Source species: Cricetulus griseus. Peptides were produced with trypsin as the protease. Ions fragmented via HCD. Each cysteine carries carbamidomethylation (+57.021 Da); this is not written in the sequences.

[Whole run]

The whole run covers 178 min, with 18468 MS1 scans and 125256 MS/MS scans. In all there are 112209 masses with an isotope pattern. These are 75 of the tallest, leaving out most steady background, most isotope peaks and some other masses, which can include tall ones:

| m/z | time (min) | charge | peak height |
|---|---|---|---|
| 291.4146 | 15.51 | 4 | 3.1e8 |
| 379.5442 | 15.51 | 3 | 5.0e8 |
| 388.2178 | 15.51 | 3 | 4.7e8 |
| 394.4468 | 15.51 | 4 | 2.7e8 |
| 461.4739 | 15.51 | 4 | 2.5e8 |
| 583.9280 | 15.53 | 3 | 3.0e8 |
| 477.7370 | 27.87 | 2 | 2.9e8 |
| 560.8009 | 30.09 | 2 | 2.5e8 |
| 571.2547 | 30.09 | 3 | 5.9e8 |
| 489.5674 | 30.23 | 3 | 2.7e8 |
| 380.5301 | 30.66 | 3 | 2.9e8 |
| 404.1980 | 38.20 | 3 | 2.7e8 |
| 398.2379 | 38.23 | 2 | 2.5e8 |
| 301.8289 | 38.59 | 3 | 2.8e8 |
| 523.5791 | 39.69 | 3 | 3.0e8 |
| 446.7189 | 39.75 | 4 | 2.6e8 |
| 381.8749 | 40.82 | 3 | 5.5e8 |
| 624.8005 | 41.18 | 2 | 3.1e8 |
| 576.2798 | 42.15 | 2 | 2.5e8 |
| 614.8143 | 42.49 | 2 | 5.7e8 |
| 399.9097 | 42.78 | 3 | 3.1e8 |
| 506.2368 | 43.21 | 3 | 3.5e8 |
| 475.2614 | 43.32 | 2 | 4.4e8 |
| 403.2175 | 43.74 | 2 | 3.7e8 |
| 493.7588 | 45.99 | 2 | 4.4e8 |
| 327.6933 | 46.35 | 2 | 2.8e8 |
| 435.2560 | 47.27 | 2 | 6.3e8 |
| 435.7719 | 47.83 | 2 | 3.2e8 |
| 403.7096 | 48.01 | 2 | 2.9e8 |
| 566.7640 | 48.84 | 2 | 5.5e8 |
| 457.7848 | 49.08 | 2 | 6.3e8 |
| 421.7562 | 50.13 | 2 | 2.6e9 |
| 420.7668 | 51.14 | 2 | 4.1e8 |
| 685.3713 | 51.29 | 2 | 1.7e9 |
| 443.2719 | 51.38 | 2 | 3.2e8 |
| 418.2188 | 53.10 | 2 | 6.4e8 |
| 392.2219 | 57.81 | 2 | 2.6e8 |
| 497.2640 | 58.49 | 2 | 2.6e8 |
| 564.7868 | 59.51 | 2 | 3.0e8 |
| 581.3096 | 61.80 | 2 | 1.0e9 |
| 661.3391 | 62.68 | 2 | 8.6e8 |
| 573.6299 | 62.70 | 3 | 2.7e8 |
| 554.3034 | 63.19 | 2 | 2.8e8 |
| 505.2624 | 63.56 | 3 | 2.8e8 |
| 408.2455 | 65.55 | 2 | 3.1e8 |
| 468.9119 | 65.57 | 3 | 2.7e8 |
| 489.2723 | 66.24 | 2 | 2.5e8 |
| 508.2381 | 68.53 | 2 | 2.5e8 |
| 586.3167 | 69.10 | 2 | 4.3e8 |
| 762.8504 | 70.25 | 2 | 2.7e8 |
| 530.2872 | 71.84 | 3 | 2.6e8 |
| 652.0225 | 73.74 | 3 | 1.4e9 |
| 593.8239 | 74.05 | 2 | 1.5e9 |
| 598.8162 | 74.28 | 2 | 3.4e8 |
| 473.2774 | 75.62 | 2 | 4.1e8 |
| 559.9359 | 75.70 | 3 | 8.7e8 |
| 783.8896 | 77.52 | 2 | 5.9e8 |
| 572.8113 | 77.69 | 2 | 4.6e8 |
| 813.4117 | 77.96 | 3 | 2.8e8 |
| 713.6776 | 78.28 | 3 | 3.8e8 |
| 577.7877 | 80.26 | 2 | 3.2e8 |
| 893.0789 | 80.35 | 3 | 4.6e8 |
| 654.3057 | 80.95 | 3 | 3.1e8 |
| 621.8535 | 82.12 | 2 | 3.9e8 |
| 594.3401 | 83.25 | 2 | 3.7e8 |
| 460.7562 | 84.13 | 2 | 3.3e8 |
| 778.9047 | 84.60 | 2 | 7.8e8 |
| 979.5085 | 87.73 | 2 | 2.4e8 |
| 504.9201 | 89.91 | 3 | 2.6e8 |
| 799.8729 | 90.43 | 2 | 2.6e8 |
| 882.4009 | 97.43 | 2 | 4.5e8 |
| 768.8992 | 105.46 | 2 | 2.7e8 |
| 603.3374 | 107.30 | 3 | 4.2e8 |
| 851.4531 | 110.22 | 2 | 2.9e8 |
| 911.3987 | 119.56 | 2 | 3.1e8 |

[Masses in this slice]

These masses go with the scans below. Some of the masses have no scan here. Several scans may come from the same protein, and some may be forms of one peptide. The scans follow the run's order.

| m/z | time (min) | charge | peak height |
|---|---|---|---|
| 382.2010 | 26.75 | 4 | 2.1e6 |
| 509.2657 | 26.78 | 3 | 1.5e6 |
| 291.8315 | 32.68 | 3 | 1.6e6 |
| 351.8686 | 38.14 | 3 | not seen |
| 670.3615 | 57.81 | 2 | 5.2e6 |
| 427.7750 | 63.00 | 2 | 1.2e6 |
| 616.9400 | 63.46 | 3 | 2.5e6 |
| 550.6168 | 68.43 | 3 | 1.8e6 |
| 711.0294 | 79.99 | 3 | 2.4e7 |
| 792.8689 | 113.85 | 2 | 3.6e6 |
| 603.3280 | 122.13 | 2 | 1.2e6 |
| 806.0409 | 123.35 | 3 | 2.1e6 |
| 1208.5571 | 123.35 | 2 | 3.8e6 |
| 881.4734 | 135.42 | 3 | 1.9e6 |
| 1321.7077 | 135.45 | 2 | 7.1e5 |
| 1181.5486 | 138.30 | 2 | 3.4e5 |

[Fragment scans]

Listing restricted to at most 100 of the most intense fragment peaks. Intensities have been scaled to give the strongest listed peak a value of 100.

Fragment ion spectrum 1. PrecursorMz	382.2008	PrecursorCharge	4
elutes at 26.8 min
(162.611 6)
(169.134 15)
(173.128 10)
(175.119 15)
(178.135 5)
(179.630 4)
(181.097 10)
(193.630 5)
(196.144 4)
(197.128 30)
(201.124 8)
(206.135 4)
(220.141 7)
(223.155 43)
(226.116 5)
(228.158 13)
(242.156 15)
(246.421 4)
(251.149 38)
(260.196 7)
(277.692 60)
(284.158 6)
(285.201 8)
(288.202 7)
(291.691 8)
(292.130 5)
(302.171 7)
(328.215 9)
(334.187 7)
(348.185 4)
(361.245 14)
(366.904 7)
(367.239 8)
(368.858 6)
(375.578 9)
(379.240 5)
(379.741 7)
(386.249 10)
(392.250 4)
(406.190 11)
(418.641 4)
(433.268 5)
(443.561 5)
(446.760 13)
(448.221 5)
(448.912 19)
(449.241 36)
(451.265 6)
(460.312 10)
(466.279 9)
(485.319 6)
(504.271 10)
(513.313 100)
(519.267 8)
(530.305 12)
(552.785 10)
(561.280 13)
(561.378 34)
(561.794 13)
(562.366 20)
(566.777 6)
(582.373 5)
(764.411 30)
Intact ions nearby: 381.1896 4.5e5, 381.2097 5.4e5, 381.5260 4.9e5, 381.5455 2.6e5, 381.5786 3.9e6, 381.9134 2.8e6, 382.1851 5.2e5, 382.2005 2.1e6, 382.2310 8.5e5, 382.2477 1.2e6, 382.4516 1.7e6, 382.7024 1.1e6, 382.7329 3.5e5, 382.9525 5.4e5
Proposed peptide: YQINDKPHNQIR (good)
Protein: 28S ribosomal protein S30 (H671_2g6881, A0A061IG64)
Fragment annotation: 764.41 -> y6, 175.12 -> y1, 446.76 -> y7++, 530.31 -> y4, 504.27 -> y8++, 552.79 -> y9-NH3++, 334.19 -> y5++, 288.20 -> y2, 292.13 -> b2
Probable co-eluting peptide: RKTPVTVTLK, charge 3, m/z 381.58; its peaks: 260.20 -> y2, 285.20 -> b2, 361.25 -> y3, 386.25 -> b3, 460.31 -> y4, 582.37 -> b5

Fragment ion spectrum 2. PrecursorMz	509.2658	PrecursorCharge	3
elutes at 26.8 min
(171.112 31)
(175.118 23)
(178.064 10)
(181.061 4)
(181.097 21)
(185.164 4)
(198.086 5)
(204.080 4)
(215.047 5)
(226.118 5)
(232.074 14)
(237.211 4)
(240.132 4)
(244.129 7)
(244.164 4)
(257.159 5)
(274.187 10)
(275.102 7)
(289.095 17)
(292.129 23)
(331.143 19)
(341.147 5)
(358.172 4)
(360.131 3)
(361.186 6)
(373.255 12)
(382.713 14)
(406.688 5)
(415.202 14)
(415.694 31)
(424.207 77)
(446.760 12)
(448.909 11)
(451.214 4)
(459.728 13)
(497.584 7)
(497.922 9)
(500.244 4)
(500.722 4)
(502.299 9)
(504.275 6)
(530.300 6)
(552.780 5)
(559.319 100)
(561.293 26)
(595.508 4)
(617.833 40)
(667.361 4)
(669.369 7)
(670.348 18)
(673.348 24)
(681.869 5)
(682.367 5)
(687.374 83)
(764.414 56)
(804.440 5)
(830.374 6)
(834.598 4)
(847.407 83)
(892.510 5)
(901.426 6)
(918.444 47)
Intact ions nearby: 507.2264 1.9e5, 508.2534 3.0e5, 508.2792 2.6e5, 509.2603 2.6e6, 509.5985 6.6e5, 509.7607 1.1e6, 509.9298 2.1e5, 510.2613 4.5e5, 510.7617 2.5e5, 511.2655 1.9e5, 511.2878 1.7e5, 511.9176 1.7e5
The same neutral mass as scan 1, at another charge and at about the same time. Shared peaks include that scan's b2, y1, y4, y6, y7++ and y8++.
Proposed peptide: YQINDKPHNQIR (firm)
Protein: 28S ribosomal protein S30 (H671_2g6881, A0A061IG64)
Fragment annotation: 764.41 -> y6, 617.83 -> y10++, 561.29 -> y9++, 673.35 -> y11-NH3++, 292.13 -> b2, 175.12 -> y1, 382.71 -> y6++, 446.76 -> y7++, 275.10 -> b2-NH3, 504.28 -> y8++, 530.30 -> y4, 682.37 -> y11++ isotope, 681.87 -> y11++, 552.78 -> y9-NH3++, 892.51 -> y7, 358.17 -> internal NDK, 667.36 -> y5
Probable co-eluting peptide: VACQGEVVR, charge 2, m/z 509.26; its peaks: 171.11 -> b2, 274.19 -> y2, 331.14 -> b3, 373.26 -> y3, 502.30 -> y4, 559.32 -> y5, 687.37 -> y6, 847.41 -> y7, 918.44 -> y8

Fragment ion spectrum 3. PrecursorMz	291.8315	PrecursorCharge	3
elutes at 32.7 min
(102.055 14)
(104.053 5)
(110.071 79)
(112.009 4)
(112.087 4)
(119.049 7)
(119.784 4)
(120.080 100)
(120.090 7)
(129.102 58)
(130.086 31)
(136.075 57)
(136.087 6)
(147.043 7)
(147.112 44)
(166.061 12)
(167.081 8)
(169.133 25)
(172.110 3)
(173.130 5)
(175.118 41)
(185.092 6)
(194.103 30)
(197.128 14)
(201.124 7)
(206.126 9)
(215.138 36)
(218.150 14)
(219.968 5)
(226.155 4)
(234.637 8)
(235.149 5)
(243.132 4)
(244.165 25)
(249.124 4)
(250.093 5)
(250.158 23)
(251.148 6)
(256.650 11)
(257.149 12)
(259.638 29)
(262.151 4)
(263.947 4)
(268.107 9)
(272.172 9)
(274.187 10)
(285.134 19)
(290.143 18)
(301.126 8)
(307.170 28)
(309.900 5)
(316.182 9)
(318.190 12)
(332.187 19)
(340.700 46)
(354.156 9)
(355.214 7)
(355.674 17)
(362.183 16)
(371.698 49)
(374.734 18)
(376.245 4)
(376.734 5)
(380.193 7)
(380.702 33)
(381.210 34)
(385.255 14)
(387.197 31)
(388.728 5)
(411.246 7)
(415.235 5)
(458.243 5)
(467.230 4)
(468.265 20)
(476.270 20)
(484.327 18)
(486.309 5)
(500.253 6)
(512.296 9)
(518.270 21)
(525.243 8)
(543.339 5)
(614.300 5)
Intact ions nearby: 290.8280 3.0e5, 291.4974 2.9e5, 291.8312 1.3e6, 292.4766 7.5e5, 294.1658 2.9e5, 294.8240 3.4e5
Proposed peptide: IEIHYAK (firm)
Protein: Condensin complex subunit 2 (Ncaph, A0A9J7JTW2)
Fragment annotation: 110.07 -> imm H, 129.10 -> y1-H2O, 136.08 -> imm Y, 371.70 -> y6-H2O++, 147.11 -> y1, 215.14 -> a2, 381.21 -> y3, 380.70 -> y6++, 130.09 -> y1-NH3, 259.64 -> y4++, 518.27 -> y4, 362.18 -> internal EIH-H2O, 102.06 -> imm E, 218.15 -> y2, 316.18 -> y5++, 380.19 -> internal EIH, 201.12 -> y2-NH3, 243.13 -> b2

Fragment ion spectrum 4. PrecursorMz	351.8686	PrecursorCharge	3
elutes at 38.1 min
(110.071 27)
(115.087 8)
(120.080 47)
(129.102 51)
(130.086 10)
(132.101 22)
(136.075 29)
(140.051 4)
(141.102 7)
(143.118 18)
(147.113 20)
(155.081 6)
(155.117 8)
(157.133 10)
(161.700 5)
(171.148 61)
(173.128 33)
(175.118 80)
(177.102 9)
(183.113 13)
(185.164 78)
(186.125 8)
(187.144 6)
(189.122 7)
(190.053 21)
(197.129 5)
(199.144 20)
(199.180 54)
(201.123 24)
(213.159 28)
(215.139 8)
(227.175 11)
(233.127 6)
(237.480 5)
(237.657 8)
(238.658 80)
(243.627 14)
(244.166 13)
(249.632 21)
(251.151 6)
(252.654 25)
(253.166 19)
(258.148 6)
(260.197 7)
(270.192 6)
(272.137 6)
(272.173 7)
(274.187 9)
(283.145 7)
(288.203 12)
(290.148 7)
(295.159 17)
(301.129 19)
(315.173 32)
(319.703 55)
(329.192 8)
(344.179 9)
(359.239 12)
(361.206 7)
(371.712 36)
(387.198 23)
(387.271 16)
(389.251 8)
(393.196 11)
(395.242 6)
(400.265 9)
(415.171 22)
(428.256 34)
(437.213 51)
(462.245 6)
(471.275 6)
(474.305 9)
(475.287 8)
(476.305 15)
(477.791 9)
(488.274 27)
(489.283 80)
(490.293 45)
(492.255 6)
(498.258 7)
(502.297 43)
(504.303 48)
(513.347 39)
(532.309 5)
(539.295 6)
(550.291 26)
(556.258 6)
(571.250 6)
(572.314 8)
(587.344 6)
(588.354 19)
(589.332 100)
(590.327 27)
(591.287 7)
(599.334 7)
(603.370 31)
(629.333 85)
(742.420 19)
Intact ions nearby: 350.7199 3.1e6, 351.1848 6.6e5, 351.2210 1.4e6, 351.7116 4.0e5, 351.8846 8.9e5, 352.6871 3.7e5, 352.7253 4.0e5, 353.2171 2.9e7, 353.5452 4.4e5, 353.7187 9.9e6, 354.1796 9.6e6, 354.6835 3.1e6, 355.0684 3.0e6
Proposed peptide: LRPHLFDR (firm)
Protein: 28S ribosomal protein S30 (H671_2g6881, A0A061IG64)
Fragment annotation: 175.12 -> y1, 437.21 -> y3, 504.30 -> b4, 120.08 -> imm F, 110.07 -> imm H, 550.29 -> y4, 252.65 -> b4++, 253.17 -> b2-NH3, 476.31 -> a4, 344.18 -> y5++, 290.15 -> y2, 272.14 -> y2-H2O, 462.25 -> y7-NH3++, 270.19 -> b2

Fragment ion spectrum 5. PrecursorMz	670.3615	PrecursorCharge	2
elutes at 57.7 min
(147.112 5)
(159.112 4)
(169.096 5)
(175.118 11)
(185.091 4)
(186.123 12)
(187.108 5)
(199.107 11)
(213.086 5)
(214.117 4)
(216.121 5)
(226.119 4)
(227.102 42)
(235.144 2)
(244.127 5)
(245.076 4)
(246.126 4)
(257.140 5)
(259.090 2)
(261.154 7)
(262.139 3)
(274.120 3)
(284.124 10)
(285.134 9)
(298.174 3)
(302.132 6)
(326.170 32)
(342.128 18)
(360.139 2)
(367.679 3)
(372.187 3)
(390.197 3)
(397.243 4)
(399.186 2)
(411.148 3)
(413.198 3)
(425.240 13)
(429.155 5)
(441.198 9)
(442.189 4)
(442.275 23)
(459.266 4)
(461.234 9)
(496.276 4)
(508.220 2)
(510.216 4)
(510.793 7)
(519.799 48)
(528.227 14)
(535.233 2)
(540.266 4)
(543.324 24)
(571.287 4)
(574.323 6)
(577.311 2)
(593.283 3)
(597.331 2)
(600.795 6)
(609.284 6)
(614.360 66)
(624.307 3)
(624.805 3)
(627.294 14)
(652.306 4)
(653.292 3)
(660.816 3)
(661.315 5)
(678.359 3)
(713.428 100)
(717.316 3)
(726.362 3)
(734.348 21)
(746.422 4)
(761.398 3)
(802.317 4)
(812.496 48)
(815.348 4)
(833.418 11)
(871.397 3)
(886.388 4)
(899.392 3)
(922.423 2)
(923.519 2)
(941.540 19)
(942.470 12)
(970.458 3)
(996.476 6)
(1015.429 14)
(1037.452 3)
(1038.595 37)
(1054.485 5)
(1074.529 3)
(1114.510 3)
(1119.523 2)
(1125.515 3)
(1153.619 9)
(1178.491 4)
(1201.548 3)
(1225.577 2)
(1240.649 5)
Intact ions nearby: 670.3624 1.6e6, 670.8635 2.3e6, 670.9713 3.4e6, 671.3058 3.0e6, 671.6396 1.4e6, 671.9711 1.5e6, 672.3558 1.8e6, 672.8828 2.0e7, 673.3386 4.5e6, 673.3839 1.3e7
Proposed peptide: VSDPEVVATPVAR (firm)
Protein: 28S ribosomal protein S30 (H671_2g6881, A0A061IG64)
Fragment annotation: 713.43 -> y7, 614.36 -> y6, 812.50 -> y8, 519.80 -> y10++, 227.10 -> internal PE, 1038.60 -> y10, 326.17 -> internal PEV, 543.32 -> y5, 442.28 -> y4, 941.54 -> y9, 342.13 -> internal DPE, 627.29 -> b6, 528.23 -> b5, 425.24 -> internal PEVV, 199.11 -> internal TP, 175.12 -> y1, 284.12 -> b3-H2O, 441.20 -> internal DPEV, 1153.62 -> y11, 510.79 -> y10-H2O++, 609.28 -> b6-H2O, 302.13 -> b3, 187.11 -> b2, 169.10 -> b2-H2O, 1240.65 -> y12, 213.09 -> internal DP, 496.28 -> internal PEVVA, 510.22 -> b5-H2O, 185.09 -> internal DP-CO, 159.11 -> a2, 726.36 -> b7, 298.17 -> internal TPV, 597.33 -> y6-NH3, 399.19 -> b4, 577.31 -> y11++, 923.52 -> y9-H2O
Probable co-eluting peptide: NVDKNDEAEYVCIAENK, charge 3, m/z 670.97; its peaks: 147.11 -> y1, 214.12 -> b2, 261.15 -> y2, 390.20 -> y3, 461.23 -> y4, 734.35 -> y6, 815.35 -> b7, 833.42 -> y7, 886.39 -> b8, 996.48 -> y8, 1015.43 -> b9, 1125.52 -> y9, 1178.49 -> b10

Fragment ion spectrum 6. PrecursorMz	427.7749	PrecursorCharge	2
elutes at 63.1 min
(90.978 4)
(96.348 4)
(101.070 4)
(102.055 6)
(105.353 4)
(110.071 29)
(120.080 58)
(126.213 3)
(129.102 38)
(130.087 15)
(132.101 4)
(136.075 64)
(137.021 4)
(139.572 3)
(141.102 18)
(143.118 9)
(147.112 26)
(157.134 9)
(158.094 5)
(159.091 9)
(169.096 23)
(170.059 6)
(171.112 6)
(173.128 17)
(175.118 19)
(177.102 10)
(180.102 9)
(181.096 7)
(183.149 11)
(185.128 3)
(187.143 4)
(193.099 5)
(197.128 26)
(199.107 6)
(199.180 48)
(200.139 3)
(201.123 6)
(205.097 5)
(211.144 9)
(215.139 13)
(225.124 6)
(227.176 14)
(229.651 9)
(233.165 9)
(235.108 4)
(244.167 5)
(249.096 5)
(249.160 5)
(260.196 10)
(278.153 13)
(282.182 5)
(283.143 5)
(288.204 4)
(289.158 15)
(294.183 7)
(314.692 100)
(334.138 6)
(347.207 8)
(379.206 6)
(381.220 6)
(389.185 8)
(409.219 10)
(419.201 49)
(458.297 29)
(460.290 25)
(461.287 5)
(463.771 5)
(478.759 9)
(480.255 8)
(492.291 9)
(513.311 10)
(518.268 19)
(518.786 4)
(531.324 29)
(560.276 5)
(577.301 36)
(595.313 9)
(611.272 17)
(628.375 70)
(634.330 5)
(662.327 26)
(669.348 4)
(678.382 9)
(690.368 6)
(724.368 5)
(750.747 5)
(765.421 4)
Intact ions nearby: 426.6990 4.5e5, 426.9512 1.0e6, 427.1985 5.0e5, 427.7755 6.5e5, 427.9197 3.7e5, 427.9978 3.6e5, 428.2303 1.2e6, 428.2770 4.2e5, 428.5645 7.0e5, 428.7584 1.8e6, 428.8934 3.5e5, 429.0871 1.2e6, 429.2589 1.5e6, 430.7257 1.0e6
Proposed peptide: LLPALTAR (good)
Protein: Dynein axonemal assembly factor 5 (Dnaaf5, A0A8C2M281)
Fragment annotation: 314.69 -> y6++, 628.38 -> y6, 199.18 -> a2, 531.32 -> y5, 460.29 -> y4, 175.12 -> y1, 227.18 -> b2, 513.31 -> y5-H2O, 347.21 -> y3, 158.09 -> y1-NH3, 282.18 -> internal LPA

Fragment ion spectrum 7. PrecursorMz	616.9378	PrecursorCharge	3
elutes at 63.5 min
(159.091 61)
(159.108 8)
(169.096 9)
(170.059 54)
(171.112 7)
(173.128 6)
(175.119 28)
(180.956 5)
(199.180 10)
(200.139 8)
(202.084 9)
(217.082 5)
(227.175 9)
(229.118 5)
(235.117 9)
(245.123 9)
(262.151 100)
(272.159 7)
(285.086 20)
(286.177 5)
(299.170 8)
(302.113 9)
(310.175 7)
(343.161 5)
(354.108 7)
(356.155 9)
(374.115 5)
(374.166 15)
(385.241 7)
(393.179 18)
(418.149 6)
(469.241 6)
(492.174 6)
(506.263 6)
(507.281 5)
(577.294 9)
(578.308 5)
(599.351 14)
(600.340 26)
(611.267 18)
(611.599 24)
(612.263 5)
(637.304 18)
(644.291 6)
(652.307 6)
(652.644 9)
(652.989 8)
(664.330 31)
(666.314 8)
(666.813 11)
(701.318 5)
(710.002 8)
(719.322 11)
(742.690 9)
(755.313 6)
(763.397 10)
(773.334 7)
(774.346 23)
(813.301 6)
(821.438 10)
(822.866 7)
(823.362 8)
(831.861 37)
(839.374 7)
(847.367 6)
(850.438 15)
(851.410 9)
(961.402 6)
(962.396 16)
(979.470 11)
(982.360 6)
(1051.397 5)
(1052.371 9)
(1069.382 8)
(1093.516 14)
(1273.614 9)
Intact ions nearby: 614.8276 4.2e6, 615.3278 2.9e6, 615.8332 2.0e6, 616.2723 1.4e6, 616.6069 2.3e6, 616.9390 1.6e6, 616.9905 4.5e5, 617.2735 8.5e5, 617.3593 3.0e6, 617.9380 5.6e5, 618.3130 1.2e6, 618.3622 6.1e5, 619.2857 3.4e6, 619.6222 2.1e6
Proposed peptide: WDSETHNESVSALMDK (firm)
Protein: Condensin complex subunit 2 (Ncaph, A0A9J7JTW2)
Fragment annotation: 159.09 -> imm W, 831.86 -> y15++, 664.33 -> y6, 611.60 -> parent-NH3+++ isotope, 774.35 -> y14++, 611.27 -> parent-NH3+++, 393.18 -> y3, 850.44 -> y8, 1093.52 -> y10, 979.47 -> y9, 666.81 -> y12++ isotope, 763.40 -> y7, 245.12 -> y4-NH3++, 302.11 -> b2, 577.29 -> y5, 666.31 -> y12++, 1069.38 -> b9-NH3, 823.36 -> y15-H2O++ isotope, 822.87 -> y15-H2O++, 272.16 -> internal SAL, 506.26 -> y4, 982.36 -> b8-NH3

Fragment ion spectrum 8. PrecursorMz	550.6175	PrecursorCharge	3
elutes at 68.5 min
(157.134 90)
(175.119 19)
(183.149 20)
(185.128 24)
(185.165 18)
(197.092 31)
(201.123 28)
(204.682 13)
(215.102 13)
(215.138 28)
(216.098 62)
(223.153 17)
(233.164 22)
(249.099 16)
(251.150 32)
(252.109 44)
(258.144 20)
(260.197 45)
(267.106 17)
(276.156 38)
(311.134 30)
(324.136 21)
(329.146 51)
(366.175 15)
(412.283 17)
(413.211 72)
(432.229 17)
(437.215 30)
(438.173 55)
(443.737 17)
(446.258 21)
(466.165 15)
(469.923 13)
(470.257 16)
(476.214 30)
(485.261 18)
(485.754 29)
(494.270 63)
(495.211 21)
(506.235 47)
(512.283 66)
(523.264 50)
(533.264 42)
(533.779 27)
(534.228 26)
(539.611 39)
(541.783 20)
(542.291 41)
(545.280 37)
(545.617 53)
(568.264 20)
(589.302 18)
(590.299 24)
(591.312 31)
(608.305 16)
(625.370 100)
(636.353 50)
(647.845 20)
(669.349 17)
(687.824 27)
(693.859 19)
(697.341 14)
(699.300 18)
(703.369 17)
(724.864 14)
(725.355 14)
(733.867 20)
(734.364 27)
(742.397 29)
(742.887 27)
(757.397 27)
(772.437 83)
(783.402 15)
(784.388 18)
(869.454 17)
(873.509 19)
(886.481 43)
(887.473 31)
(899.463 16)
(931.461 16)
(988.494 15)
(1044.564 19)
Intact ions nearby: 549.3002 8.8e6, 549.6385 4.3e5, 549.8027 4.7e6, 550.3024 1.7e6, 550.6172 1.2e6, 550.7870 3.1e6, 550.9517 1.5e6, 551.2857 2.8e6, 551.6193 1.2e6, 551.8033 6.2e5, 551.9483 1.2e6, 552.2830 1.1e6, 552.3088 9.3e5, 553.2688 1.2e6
Proposed peptide: unassigned

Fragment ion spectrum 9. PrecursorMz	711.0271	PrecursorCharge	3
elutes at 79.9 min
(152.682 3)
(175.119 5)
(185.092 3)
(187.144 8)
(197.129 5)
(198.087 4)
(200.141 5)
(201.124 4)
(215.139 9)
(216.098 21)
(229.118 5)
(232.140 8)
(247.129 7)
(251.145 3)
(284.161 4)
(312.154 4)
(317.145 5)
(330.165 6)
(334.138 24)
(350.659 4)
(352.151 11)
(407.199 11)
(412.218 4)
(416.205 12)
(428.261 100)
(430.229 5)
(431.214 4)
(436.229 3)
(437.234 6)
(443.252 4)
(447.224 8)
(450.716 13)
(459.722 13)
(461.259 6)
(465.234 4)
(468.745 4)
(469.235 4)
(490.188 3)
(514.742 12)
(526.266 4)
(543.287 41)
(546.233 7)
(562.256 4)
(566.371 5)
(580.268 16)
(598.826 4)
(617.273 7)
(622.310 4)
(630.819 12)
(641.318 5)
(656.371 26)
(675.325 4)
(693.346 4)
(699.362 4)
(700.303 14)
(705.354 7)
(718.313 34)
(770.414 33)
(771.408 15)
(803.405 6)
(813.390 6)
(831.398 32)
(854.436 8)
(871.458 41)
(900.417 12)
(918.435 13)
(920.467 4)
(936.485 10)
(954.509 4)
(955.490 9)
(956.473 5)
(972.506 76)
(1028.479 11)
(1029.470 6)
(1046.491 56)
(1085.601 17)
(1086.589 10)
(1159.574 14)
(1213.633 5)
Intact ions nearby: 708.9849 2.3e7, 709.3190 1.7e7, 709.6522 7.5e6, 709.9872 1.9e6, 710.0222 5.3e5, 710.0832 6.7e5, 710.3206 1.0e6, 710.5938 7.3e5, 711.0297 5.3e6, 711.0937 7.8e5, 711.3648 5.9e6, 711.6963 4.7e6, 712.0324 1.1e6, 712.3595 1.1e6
Proposed peptide: KACADATLSQITTNIDPVGR (firm)
Protein: a variant or close relative of Guanine nucleotide-binding protein G(I)/G(S)/G(T) subunit beta-1 (GNB1, Q6TMK6)
Fragment annotation: 428.26 -> y4, 972.51 -> y9, 1046.49 -> b10, 543.29 -> y5, 871.46 -> y8, 718.31 -> b7, 770.41 -> y7, 831.40 -> b8, 656.37 -> y6, 216.10 -> internal SQ, 1085.60 -> y10, 1159.57 -> b11, 700.30 -> b7-H2O, 918.44 -> b9, 450.72 -> b9-H2O++, 459.72 -> b9++, 416.21 -> b8++, 900.42 -> b9-H2O, 630.82 -> b12++, 514.74 -> b10-H2O++, 1028.48 -> b10-H2O, 407.20 -> b8-H2O++, 215.14 -> internal TL, 955.49 -> y9-NH3, 232.14 -> y2, 187.14 -> internal TL-CO, 854.44 -> y8-NH3, 617.27 -> b6, 705.35 -> parent-NH3+++, 546.23 -> b5, 1029.47 -> b10-NH3, 803.41 -> a8, 813.39 -> b8-H2O, 317.15 -> internal TTN, 229.12 -> internal ID, 175.12 -> y1, 1213.63 -> y11, 197.13 -> internal PV, 200.14 -> b2, 430.23 -> internal TLSQ, 598.83 -> y11-NH3++, 350.66 -> b7-H2O++, 526.27 -> y5-NH3, 198.09 -> internal SQ-H2O, 622.31 -> b12-NH3++, 431.21 -> b4, 954.51 -> y9-H2O, 201.12 -> internal LS, 312.15 -> internal DPV, 436.23 -> y8++

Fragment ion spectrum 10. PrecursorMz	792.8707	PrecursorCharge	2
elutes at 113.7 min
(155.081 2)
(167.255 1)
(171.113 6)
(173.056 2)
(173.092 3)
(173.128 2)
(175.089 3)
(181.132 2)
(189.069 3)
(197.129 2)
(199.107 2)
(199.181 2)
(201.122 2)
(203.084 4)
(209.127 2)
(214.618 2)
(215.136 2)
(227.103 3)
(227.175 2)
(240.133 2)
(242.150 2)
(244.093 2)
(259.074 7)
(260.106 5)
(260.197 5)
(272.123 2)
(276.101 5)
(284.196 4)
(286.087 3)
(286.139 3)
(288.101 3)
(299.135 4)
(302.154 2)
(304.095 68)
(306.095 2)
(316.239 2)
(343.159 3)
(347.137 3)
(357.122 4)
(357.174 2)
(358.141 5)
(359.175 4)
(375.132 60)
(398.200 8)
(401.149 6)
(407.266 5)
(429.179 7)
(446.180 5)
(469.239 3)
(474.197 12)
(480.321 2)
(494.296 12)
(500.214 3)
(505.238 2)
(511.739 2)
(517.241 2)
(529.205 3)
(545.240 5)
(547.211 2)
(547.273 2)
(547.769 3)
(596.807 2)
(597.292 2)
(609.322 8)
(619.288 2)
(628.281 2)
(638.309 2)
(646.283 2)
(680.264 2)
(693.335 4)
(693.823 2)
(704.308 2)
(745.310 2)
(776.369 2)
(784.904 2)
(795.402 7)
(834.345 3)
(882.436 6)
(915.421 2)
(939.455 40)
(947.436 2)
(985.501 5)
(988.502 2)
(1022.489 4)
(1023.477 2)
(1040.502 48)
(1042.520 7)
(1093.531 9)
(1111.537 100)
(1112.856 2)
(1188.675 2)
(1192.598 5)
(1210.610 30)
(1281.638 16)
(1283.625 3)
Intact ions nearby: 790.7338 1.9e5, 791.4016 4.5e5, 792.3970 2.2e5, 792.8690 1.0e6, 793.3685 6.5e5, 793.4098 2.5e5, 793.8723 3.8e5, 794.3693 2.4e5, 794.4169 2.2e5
Proposed peptide: DGMAVATGSWDSFLK (firm)
Protein: Guanine nucleotide-binding protein G(I)/G(S)/G(T) subunit beta-1 (GNB1, Q6TMK6)
Fragment annotation: 1111.54 -> y10, 304.10 -> b3, 375.13 -> b4, 1040.50 -> y9, 939.46 -> y8, 1210.61 -> y11, 1281.64 -> y12, 494.30 -> y4, 474.20 -> b5, 1093.53 -> y10-H2O, 609.32 -> y5, 795.40 -> y6, 171.11 -> internal AV, 882.44 -> y7, 276.10 -> a3, 1192.60 -> y11-H2O, 260.20 -> y2, 260.11 -> internal GMA, 545.24 -> b6, 407.27 -> y3, 357.12 -> b4-H2O, 359.18 -> internal GMAV, 1022.49 -> y9-H2O, 203.08 -> internal MA, 286.09 -> b3-H2O, 189.07 -> internal GM, 347.14 -> a4, 173.09 -> internal AT, 175.09 -> internal MA-CO, 628.28 -> b7-H2O, 596.81 -> y11-H2O++, 597.29 -> y11-NH3++, 1023.48 -> y9-NH3, 646.28 -> b7, 517.24 -> a6, 155.08 -> internal AT-H2O, 547.27 -> y10-H2O++, 302.15 -> internal MAV, 173.06 -> b2, 242.15 -> internal AVA

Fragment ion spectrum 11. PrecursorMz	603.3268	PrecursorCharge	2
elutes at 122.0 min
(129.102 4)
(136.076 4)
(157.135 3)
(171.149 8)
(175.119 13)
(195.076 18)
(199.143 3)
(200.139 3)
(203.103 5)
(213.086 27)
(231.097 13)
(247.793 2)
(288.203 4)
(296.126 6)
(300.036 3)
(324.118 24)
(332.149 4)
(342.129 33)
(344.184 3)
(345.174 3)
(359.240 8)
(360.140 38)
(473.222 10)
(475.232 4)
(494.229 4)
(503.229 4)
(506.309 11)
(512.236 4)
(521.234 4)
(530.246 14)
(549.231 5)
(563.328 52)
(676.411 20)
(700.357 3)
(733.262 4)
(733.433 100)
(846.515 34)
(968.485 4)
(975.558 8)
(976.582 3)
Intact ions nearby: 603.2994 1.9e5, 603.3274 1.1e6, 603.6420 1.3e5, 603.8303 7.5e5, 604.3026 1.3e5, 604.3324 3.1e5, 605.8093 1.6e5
Proposed peptide: unidentified

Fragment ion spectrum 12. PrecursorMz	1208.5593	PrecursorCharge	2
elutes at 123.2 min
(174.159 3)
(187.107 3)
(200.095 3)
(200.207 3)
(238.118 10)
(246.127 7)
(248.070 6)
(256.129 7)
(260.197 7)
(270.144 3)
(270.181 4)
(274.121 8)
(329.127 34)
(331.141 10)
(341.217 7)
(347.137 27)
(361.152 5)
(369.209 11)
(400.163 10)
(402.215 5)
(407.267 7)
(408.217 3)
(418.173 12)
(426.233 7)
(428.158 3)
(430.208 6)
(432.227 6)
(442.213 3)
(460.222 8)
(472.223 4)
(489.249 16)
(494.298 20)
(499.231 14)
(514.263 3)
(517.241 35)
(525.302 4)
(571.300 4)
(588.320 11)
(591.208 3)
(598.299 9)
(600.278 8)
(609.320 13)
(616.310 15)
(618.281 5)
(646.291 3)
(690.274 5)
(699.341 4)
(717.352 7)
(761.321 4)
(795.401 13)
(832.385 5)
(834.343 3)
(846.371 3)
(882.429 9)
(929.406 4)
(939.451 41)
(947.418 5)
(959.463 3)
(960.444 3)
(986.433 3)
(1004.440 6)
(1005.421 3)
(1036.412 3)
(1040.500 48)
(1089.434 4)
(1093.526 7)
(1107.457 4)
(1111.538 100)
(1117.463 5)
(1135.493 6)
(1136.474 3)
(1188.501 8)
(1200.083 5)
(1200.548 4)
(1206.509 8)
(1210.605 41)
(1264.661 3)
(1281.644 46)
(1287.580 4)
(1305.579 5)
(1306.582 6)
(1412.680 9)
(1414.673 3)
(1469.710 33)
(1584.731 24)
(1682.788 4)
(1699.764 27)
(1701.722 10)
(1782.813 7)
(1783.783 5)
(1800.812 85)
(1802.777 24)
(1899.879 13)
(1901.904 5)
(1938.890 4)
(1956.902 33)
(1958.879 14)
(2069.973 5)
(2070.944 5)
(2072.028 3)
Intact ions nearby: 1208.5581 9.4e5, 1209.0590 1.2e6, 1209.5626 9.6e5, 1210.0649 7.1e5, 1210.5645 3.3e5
Compared with scan 10, the neutral mass is about 831.38 Da heavier. Recurring here: that scan's y5, y6, y7, y8, y9, y10, y11 and y12. Moved by the same mass: scan 10's b2 to 1004.44 (b10 here), b4 to 1206.51 (b12 here), b5 to 1305.58 (b13 here).
Proposed peptide: VSCLGVTDDGMAVATGSWDSFLK (firm)
Protein: Guanine nucleotide-binding protein G(I)/G(S)/G(T) subunit beta-1 (GNB1, Q6TMK6)
Fragment annotation: 1111.54 -> y10, 1800.81 -> y17, 1040.50 -> y9, 1281.64 -> y12, 939.45 -> y8, 1210.61 -> y11, 517.24 -> b5, 329.13 -> b3-H2O, 1956.90 -> y19, 1469.71 -> y14, 1699.76 -> y16, 347.14 -> b3, 1584.73 -> y15, 494.30 -> y4, 489.25 -> a5, 616.31 -> b6, 499.23 -> b5-H2O, 609.32 -> y5, 1899.88 -> y18, 795.40 -> y6, 418.17 -> internal SCLG, 588.32 -> a6, 331.14 -> internal CLG, 882.43 -> y7, 1412.68 -> y13, 598.30 -> b6-H2O, 274.12 -> internal CL, 1188.50 -> b12-H2O, 1206.51 -> b12, 460.22 -> b4, 407.27 -> y3, 260.20 -> y2, 1093.53 -> y10-H2O, 717.35 -> b7, 246.13 -> internal CL-CO, 1782.81 -> y17-H2O, 430.21 -> internal CLGV, 248.07 -> internal SC, 1306.58 -> b13 isotope, 1004.44 -> b10, 432.23 -> a4, 947.42 -> b9, 1305.58 -> b13, 2069.97 -> y20, 1117.46 -> b11-H2O, 361.15 -> internal SCL, 1783.78 -> y17-NH3, 832.39 -> b8, 699.34 -> b7-H2O, 1287.58 -> b13-H2O, 270.18 -> internal LGV, 1938.89 -> y19-H2O, 929.41 -> b9-H2O, 187.11 -> b2, 986.43 -> b10-H2O, 442.21 -> b4-H2O

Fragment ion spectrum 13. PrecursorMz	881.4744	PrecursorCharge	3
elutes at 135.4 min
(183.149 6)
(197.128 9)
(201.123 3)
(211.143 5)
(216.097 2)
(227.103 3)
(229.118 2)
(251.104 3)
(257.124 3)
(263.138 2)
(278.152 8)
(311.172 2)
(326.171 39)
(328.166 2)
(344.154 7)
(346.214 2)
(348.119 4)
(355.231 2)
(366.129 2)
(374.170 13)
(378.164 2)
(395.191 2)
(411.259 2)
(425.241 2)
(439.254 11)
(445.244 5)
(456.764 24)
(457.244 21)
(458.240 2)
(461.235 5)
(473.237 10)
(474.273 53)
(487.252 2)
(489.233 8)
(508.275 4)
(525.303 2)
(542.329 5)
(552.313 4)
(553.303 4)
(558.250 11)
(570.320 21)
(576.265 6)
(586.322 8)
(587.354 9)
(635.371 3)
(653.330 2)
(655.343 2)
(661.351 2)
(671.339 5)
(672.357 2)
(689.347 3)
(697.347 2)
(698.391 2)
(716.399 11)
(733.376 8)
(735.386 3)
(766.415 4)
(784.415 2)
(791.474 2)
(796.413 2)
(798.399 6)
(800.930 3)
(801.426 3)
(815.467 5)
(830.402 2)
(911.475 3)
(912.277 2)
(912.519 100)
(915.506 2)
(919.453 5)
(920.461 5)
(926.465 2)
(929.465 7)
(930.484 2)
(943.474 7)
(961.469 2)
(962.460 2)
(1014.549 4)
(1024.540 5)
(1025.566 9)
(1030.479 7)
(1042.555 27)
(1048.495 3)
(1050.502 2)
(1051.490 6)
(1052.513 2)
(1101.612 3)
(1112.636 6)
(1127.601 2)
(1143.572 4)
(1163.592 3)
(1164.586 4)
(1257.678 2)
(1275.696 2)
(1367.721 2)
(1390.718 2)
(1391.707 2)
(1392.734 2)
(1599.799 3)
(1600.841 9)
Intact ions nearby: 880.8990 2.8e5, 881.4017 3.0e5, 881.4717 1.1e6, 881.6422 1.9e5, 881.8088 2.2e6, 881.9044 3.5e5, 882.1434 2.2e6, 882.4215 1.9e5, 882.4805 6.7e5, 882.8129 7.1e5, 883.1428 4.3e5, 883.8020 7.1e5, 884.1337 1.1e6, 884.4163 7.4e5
Proposed peptide: ISQQLPEFVPLDYSIPVEIPVMK (firm)
Protein: 28S ribosomal protein S30 (H671_2g6881, A0A061IG64)
Fragment annotation: 912.52 -> y8, 474.27 -> y4, 326.17 -> internal PLD, 1042.56 -> b9, 456.76 -> y8++, 457.24 -> b4, 570.32 -> b5, 374.17 -> internal PEF, 716.40 -> y6, 439.25 -> internal IPVE, 473.24 -> internal PEFV, 1600.84 -> y14, 587.35 -> y5, 197.13 -> internal VP, 278.15 -> y2, 489.23 -> internal PLDY, 943.47 -> b8, 344.15 -> internal SQQ, 576.27 -> internal PLDYS, 1112.64 -> y10, 183.15 -> internal LP-CO, 542.33 -> a5, 815.47 -> y7, 461.24 -> internal YSIP, 1024.54 -> b9-H2O, 211.14 -> internal LP, 552.31 -> b5-H2O, 348.12 -> internal DYS-H2O, 553.30 -> b5-NH3, 635.37 -> internal PVEIPV, 257.12 -> internal QQ, 201.12 -> b2, 227.10 -> internal PE, 251.10 -> internal YS, 801.43 -> y14++ isotope, 689.35 -> internal PLDYSI, 1599.80 -> b14-H2O, 800.93 -> y14++, 425.24 -> internal VPLD, 1275.70 -> y11, 796.41 -> b7, 229.12 -> internal LD, 1257.68 -> y11-H2O, 311.17 -> b3-H2O, 366.13 -> internal DYS, 698.39 -> y6-H2O, 926.47 -> b8-NH3, 216.10 -> internal SQ, 487.25 -> internal LPEF, 1390.72 -> y12, 328.17 -> internal PVM, 1367.72 -> b12

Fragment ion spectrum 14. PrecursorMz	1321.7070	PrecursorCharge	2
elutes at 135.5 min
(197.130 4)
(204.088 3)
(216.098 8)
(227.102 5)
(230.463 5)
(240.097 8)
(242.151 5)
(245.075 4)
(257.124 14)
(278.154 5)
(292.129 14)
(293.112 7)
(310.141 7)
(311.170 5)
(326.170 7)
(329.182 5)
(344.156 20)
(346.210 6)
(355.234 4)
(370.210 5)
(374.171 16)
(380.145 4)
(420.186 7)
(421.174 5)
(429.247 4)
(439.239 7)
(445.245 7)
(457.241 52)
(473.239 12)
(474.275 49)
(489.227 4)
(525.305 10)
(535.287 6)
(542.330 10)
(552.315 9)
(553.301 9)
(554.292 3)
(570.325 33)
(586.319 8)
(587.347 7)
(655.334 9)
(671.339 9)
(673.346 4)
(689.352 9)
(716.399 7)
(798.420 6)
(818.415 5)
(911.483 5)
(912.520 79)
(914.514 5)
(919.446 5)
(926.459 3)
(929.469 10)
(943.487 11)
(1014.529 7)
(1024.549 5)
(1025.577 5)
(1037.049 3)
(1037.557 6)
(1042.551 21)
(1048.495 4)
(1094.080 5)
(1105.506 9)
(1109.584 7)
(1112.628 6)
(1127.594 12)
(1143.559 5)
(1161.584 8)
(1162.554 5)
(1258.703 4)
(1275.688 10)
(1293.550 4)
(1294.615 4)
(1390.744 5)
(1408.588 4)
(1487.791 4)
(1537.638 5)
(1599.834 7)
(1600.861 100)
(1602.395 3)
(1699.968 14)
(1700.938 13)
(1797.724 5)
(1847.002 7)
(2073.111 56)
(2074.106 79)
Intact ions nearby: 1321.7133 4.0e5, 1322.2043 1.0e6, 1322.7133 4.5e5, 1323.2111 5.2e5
The same neutral mass as scan 13, at another charge and at about the same time. Shared peaks include scan 13's y2, y4, y6, y8, y10, y11, y12 and y14.
Proposed peptide: ISQQLPEFVPLDYSIPVEIPVMK (firm)
Protein: 28S ribosomal protein S30 (H671_2g6881, A0A061IG64)
Fragment annotation: 1600.86 -> y14, 2074.11 -> y18 isotope, 912.52 -> y8, 2073.11 -> y18, 457.24 -> b4, 474.28 -> y4, 570.33 -> b5, 1042.55 -> b9, 344.16 -> internal SQQ, 374.17 -> internal PEF, 257.12 -> internal QQ, 473.24 -> internal PEFV, 943.49 -> b8, 1275.69 -> y11, 542.33 -> a5, 552.32 -> b5-H2O, 553.30 -> b5-NH3, 689.35 -> internal PLDYSI, 216.10 -> internal SQ, 1847.00 -> y16, 716.40 -> y6, 326.17 -> internal PLD, 1037.56 -> y18++ isotope, 1112.63 -> y10, 227.10 -> internal PE, 278.15 -> y2, 329.18 -> b3, 1024.55 -> b9-H2O, 1390.74 -> y12, 370.21 -> internal QQL, 311.17 -> b3-H2O, 242.15 -> internal QL, 429.25 -> a4, 197.13 -> internal VP, 1037.05 -> y18++, 926.46 -> b8-NH3

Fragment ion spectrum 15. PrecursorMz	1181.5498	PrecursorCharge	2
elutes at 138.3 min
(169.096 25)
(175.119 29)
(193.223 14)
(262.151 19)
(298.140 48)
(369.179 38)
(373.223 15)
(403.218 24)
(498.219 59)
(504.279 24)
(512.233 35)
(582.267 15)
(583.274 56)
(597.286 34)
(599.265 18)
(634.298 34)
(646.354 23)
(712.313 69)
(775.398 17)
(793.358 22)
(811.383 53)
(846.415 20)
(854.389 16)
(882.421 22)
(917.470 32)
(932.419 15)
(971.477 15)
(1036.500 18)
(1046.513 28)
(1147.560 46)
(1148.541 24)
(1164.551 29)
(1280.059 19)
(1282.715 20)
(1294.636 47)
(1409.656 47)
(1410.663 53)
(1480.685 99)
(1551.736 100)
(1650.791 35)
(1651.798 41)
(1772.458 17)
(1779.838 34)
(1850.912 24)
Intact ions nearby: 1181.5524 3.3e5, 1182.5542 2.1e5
Proposed peptide: [+42.0106]-ATPAEAEVAADFTEAAEAAELSR (firm)
Protein: Dynein axonemal assembly factor 5 (Dnaaf5, A0A8C2M281)
Fragment annotation: 1551.74 -> y15, 1480.69 -> y14, 712.31 -> b7, 498.22 -> internal PAEAE, 583.27 -> b6, 1410.66 -> y13 isotope, 811.38 -> b8, 298.14 -> internal PAE, 1294.64 -> y12, 1409.66 -> y13, 1147.56 -> y11, 1651.80 -> y16 isotope, 369.18 -> internal PAEA, 1650.79 -> y16, 512.23 -> b5, 1779.84 -> y17, 597.29 -> internal PAEAEV, 917.47 -> y9, 175.12 -> y1, 1046.51 -> y10, 169.10 -> internal PA, 504.28 -> y4, 646.35 -> y6, 882.42 -> b9, 262.15 -> y2, 775.40 -> y7

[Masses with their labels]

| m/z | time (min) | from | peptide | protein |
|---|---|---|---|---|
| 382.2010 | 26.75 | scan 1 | YQINDKPHNQIR | 28S ribosomal protein S30 (A0A061IG64) |
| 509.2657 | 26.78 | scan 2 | YQINDKPHNQIR | 28S ribosomal protein S30 (A0A061IG64) |
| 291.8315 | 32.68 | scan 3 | IEIHYAK | Ncaph |
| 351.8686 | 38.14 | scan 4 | LRPHLFDR | 28S ribosomal protein S30 (A0A061IG64) |
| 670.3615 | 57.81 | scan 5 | VSDPEVVATPVAR | 28S ribosomal protein S30 (A0A061IG64) |
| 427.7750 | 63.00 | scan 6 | LLPALTAR | Dnaaf5 |
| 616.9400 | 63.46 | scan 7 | WDSETHNESVSALMDK | Ncaph |
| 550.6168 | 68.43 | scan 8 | unlabelled | - |
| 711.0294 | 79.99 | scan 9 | KACADATLSQITTNIDPVGR | a variant or close relative of GNB1 |
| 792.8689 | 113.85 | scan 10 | DGMAVATGSWDSFLK | GNB1 |
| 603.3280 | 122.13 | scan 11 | unlabelled | - |
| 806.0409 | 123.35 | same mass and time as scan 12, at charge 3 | VSCLGVTDDGMAVATGSWDSFLK | GNB1 |
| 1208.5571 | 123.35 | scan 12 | VSCLGVTDDGMAVATGSWDSFLK | GNB1 |
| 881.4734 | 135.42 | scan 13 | ISQQLPEFVPLDYSIPVEIPVMK | 28S ribosomal protein S30 (A0A061IG64) |
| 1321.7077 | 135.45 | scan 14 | ISQQLPEFVPLDYSIPVEIPVMK | 28S ribosomal protein S30 (A0A061IG64) |
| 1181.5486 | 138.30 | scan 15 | [+42.0106]-ATPAEAEVAADFTEAAEAAELSR | Dnaaf5 |

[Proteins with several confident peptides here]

- Scans 1, 2, 4, 5, 13 and 14: 4 peptides of 28S ribosomal protein S30 (H671_2g6881, A0A061IG64). These scans cover residues 30-42, 152-159 and 222-256 of its 451 residues.
- Scans 3 and 7: 2 peptides of Condensin complex subunit 2 (Ncaph, A0A9J7JTW2). These scans cover residues 321-336 and 624-630 of its 734 residues.
- Scans 6 and 15: 2 peptides of Dynein axonemal assembly factor 5 (Dnaaf5, A0A8C2M281). These scans cover residues 2-24 and 113-120 of its 851 residues.
- Scans 9, 10 and 12: 3 peptides of Guanine nucleotide-binding protein G(I)/G(S)/G(T) subunit beta-1 (GNB1, Q6TMK6) or of its close relatives.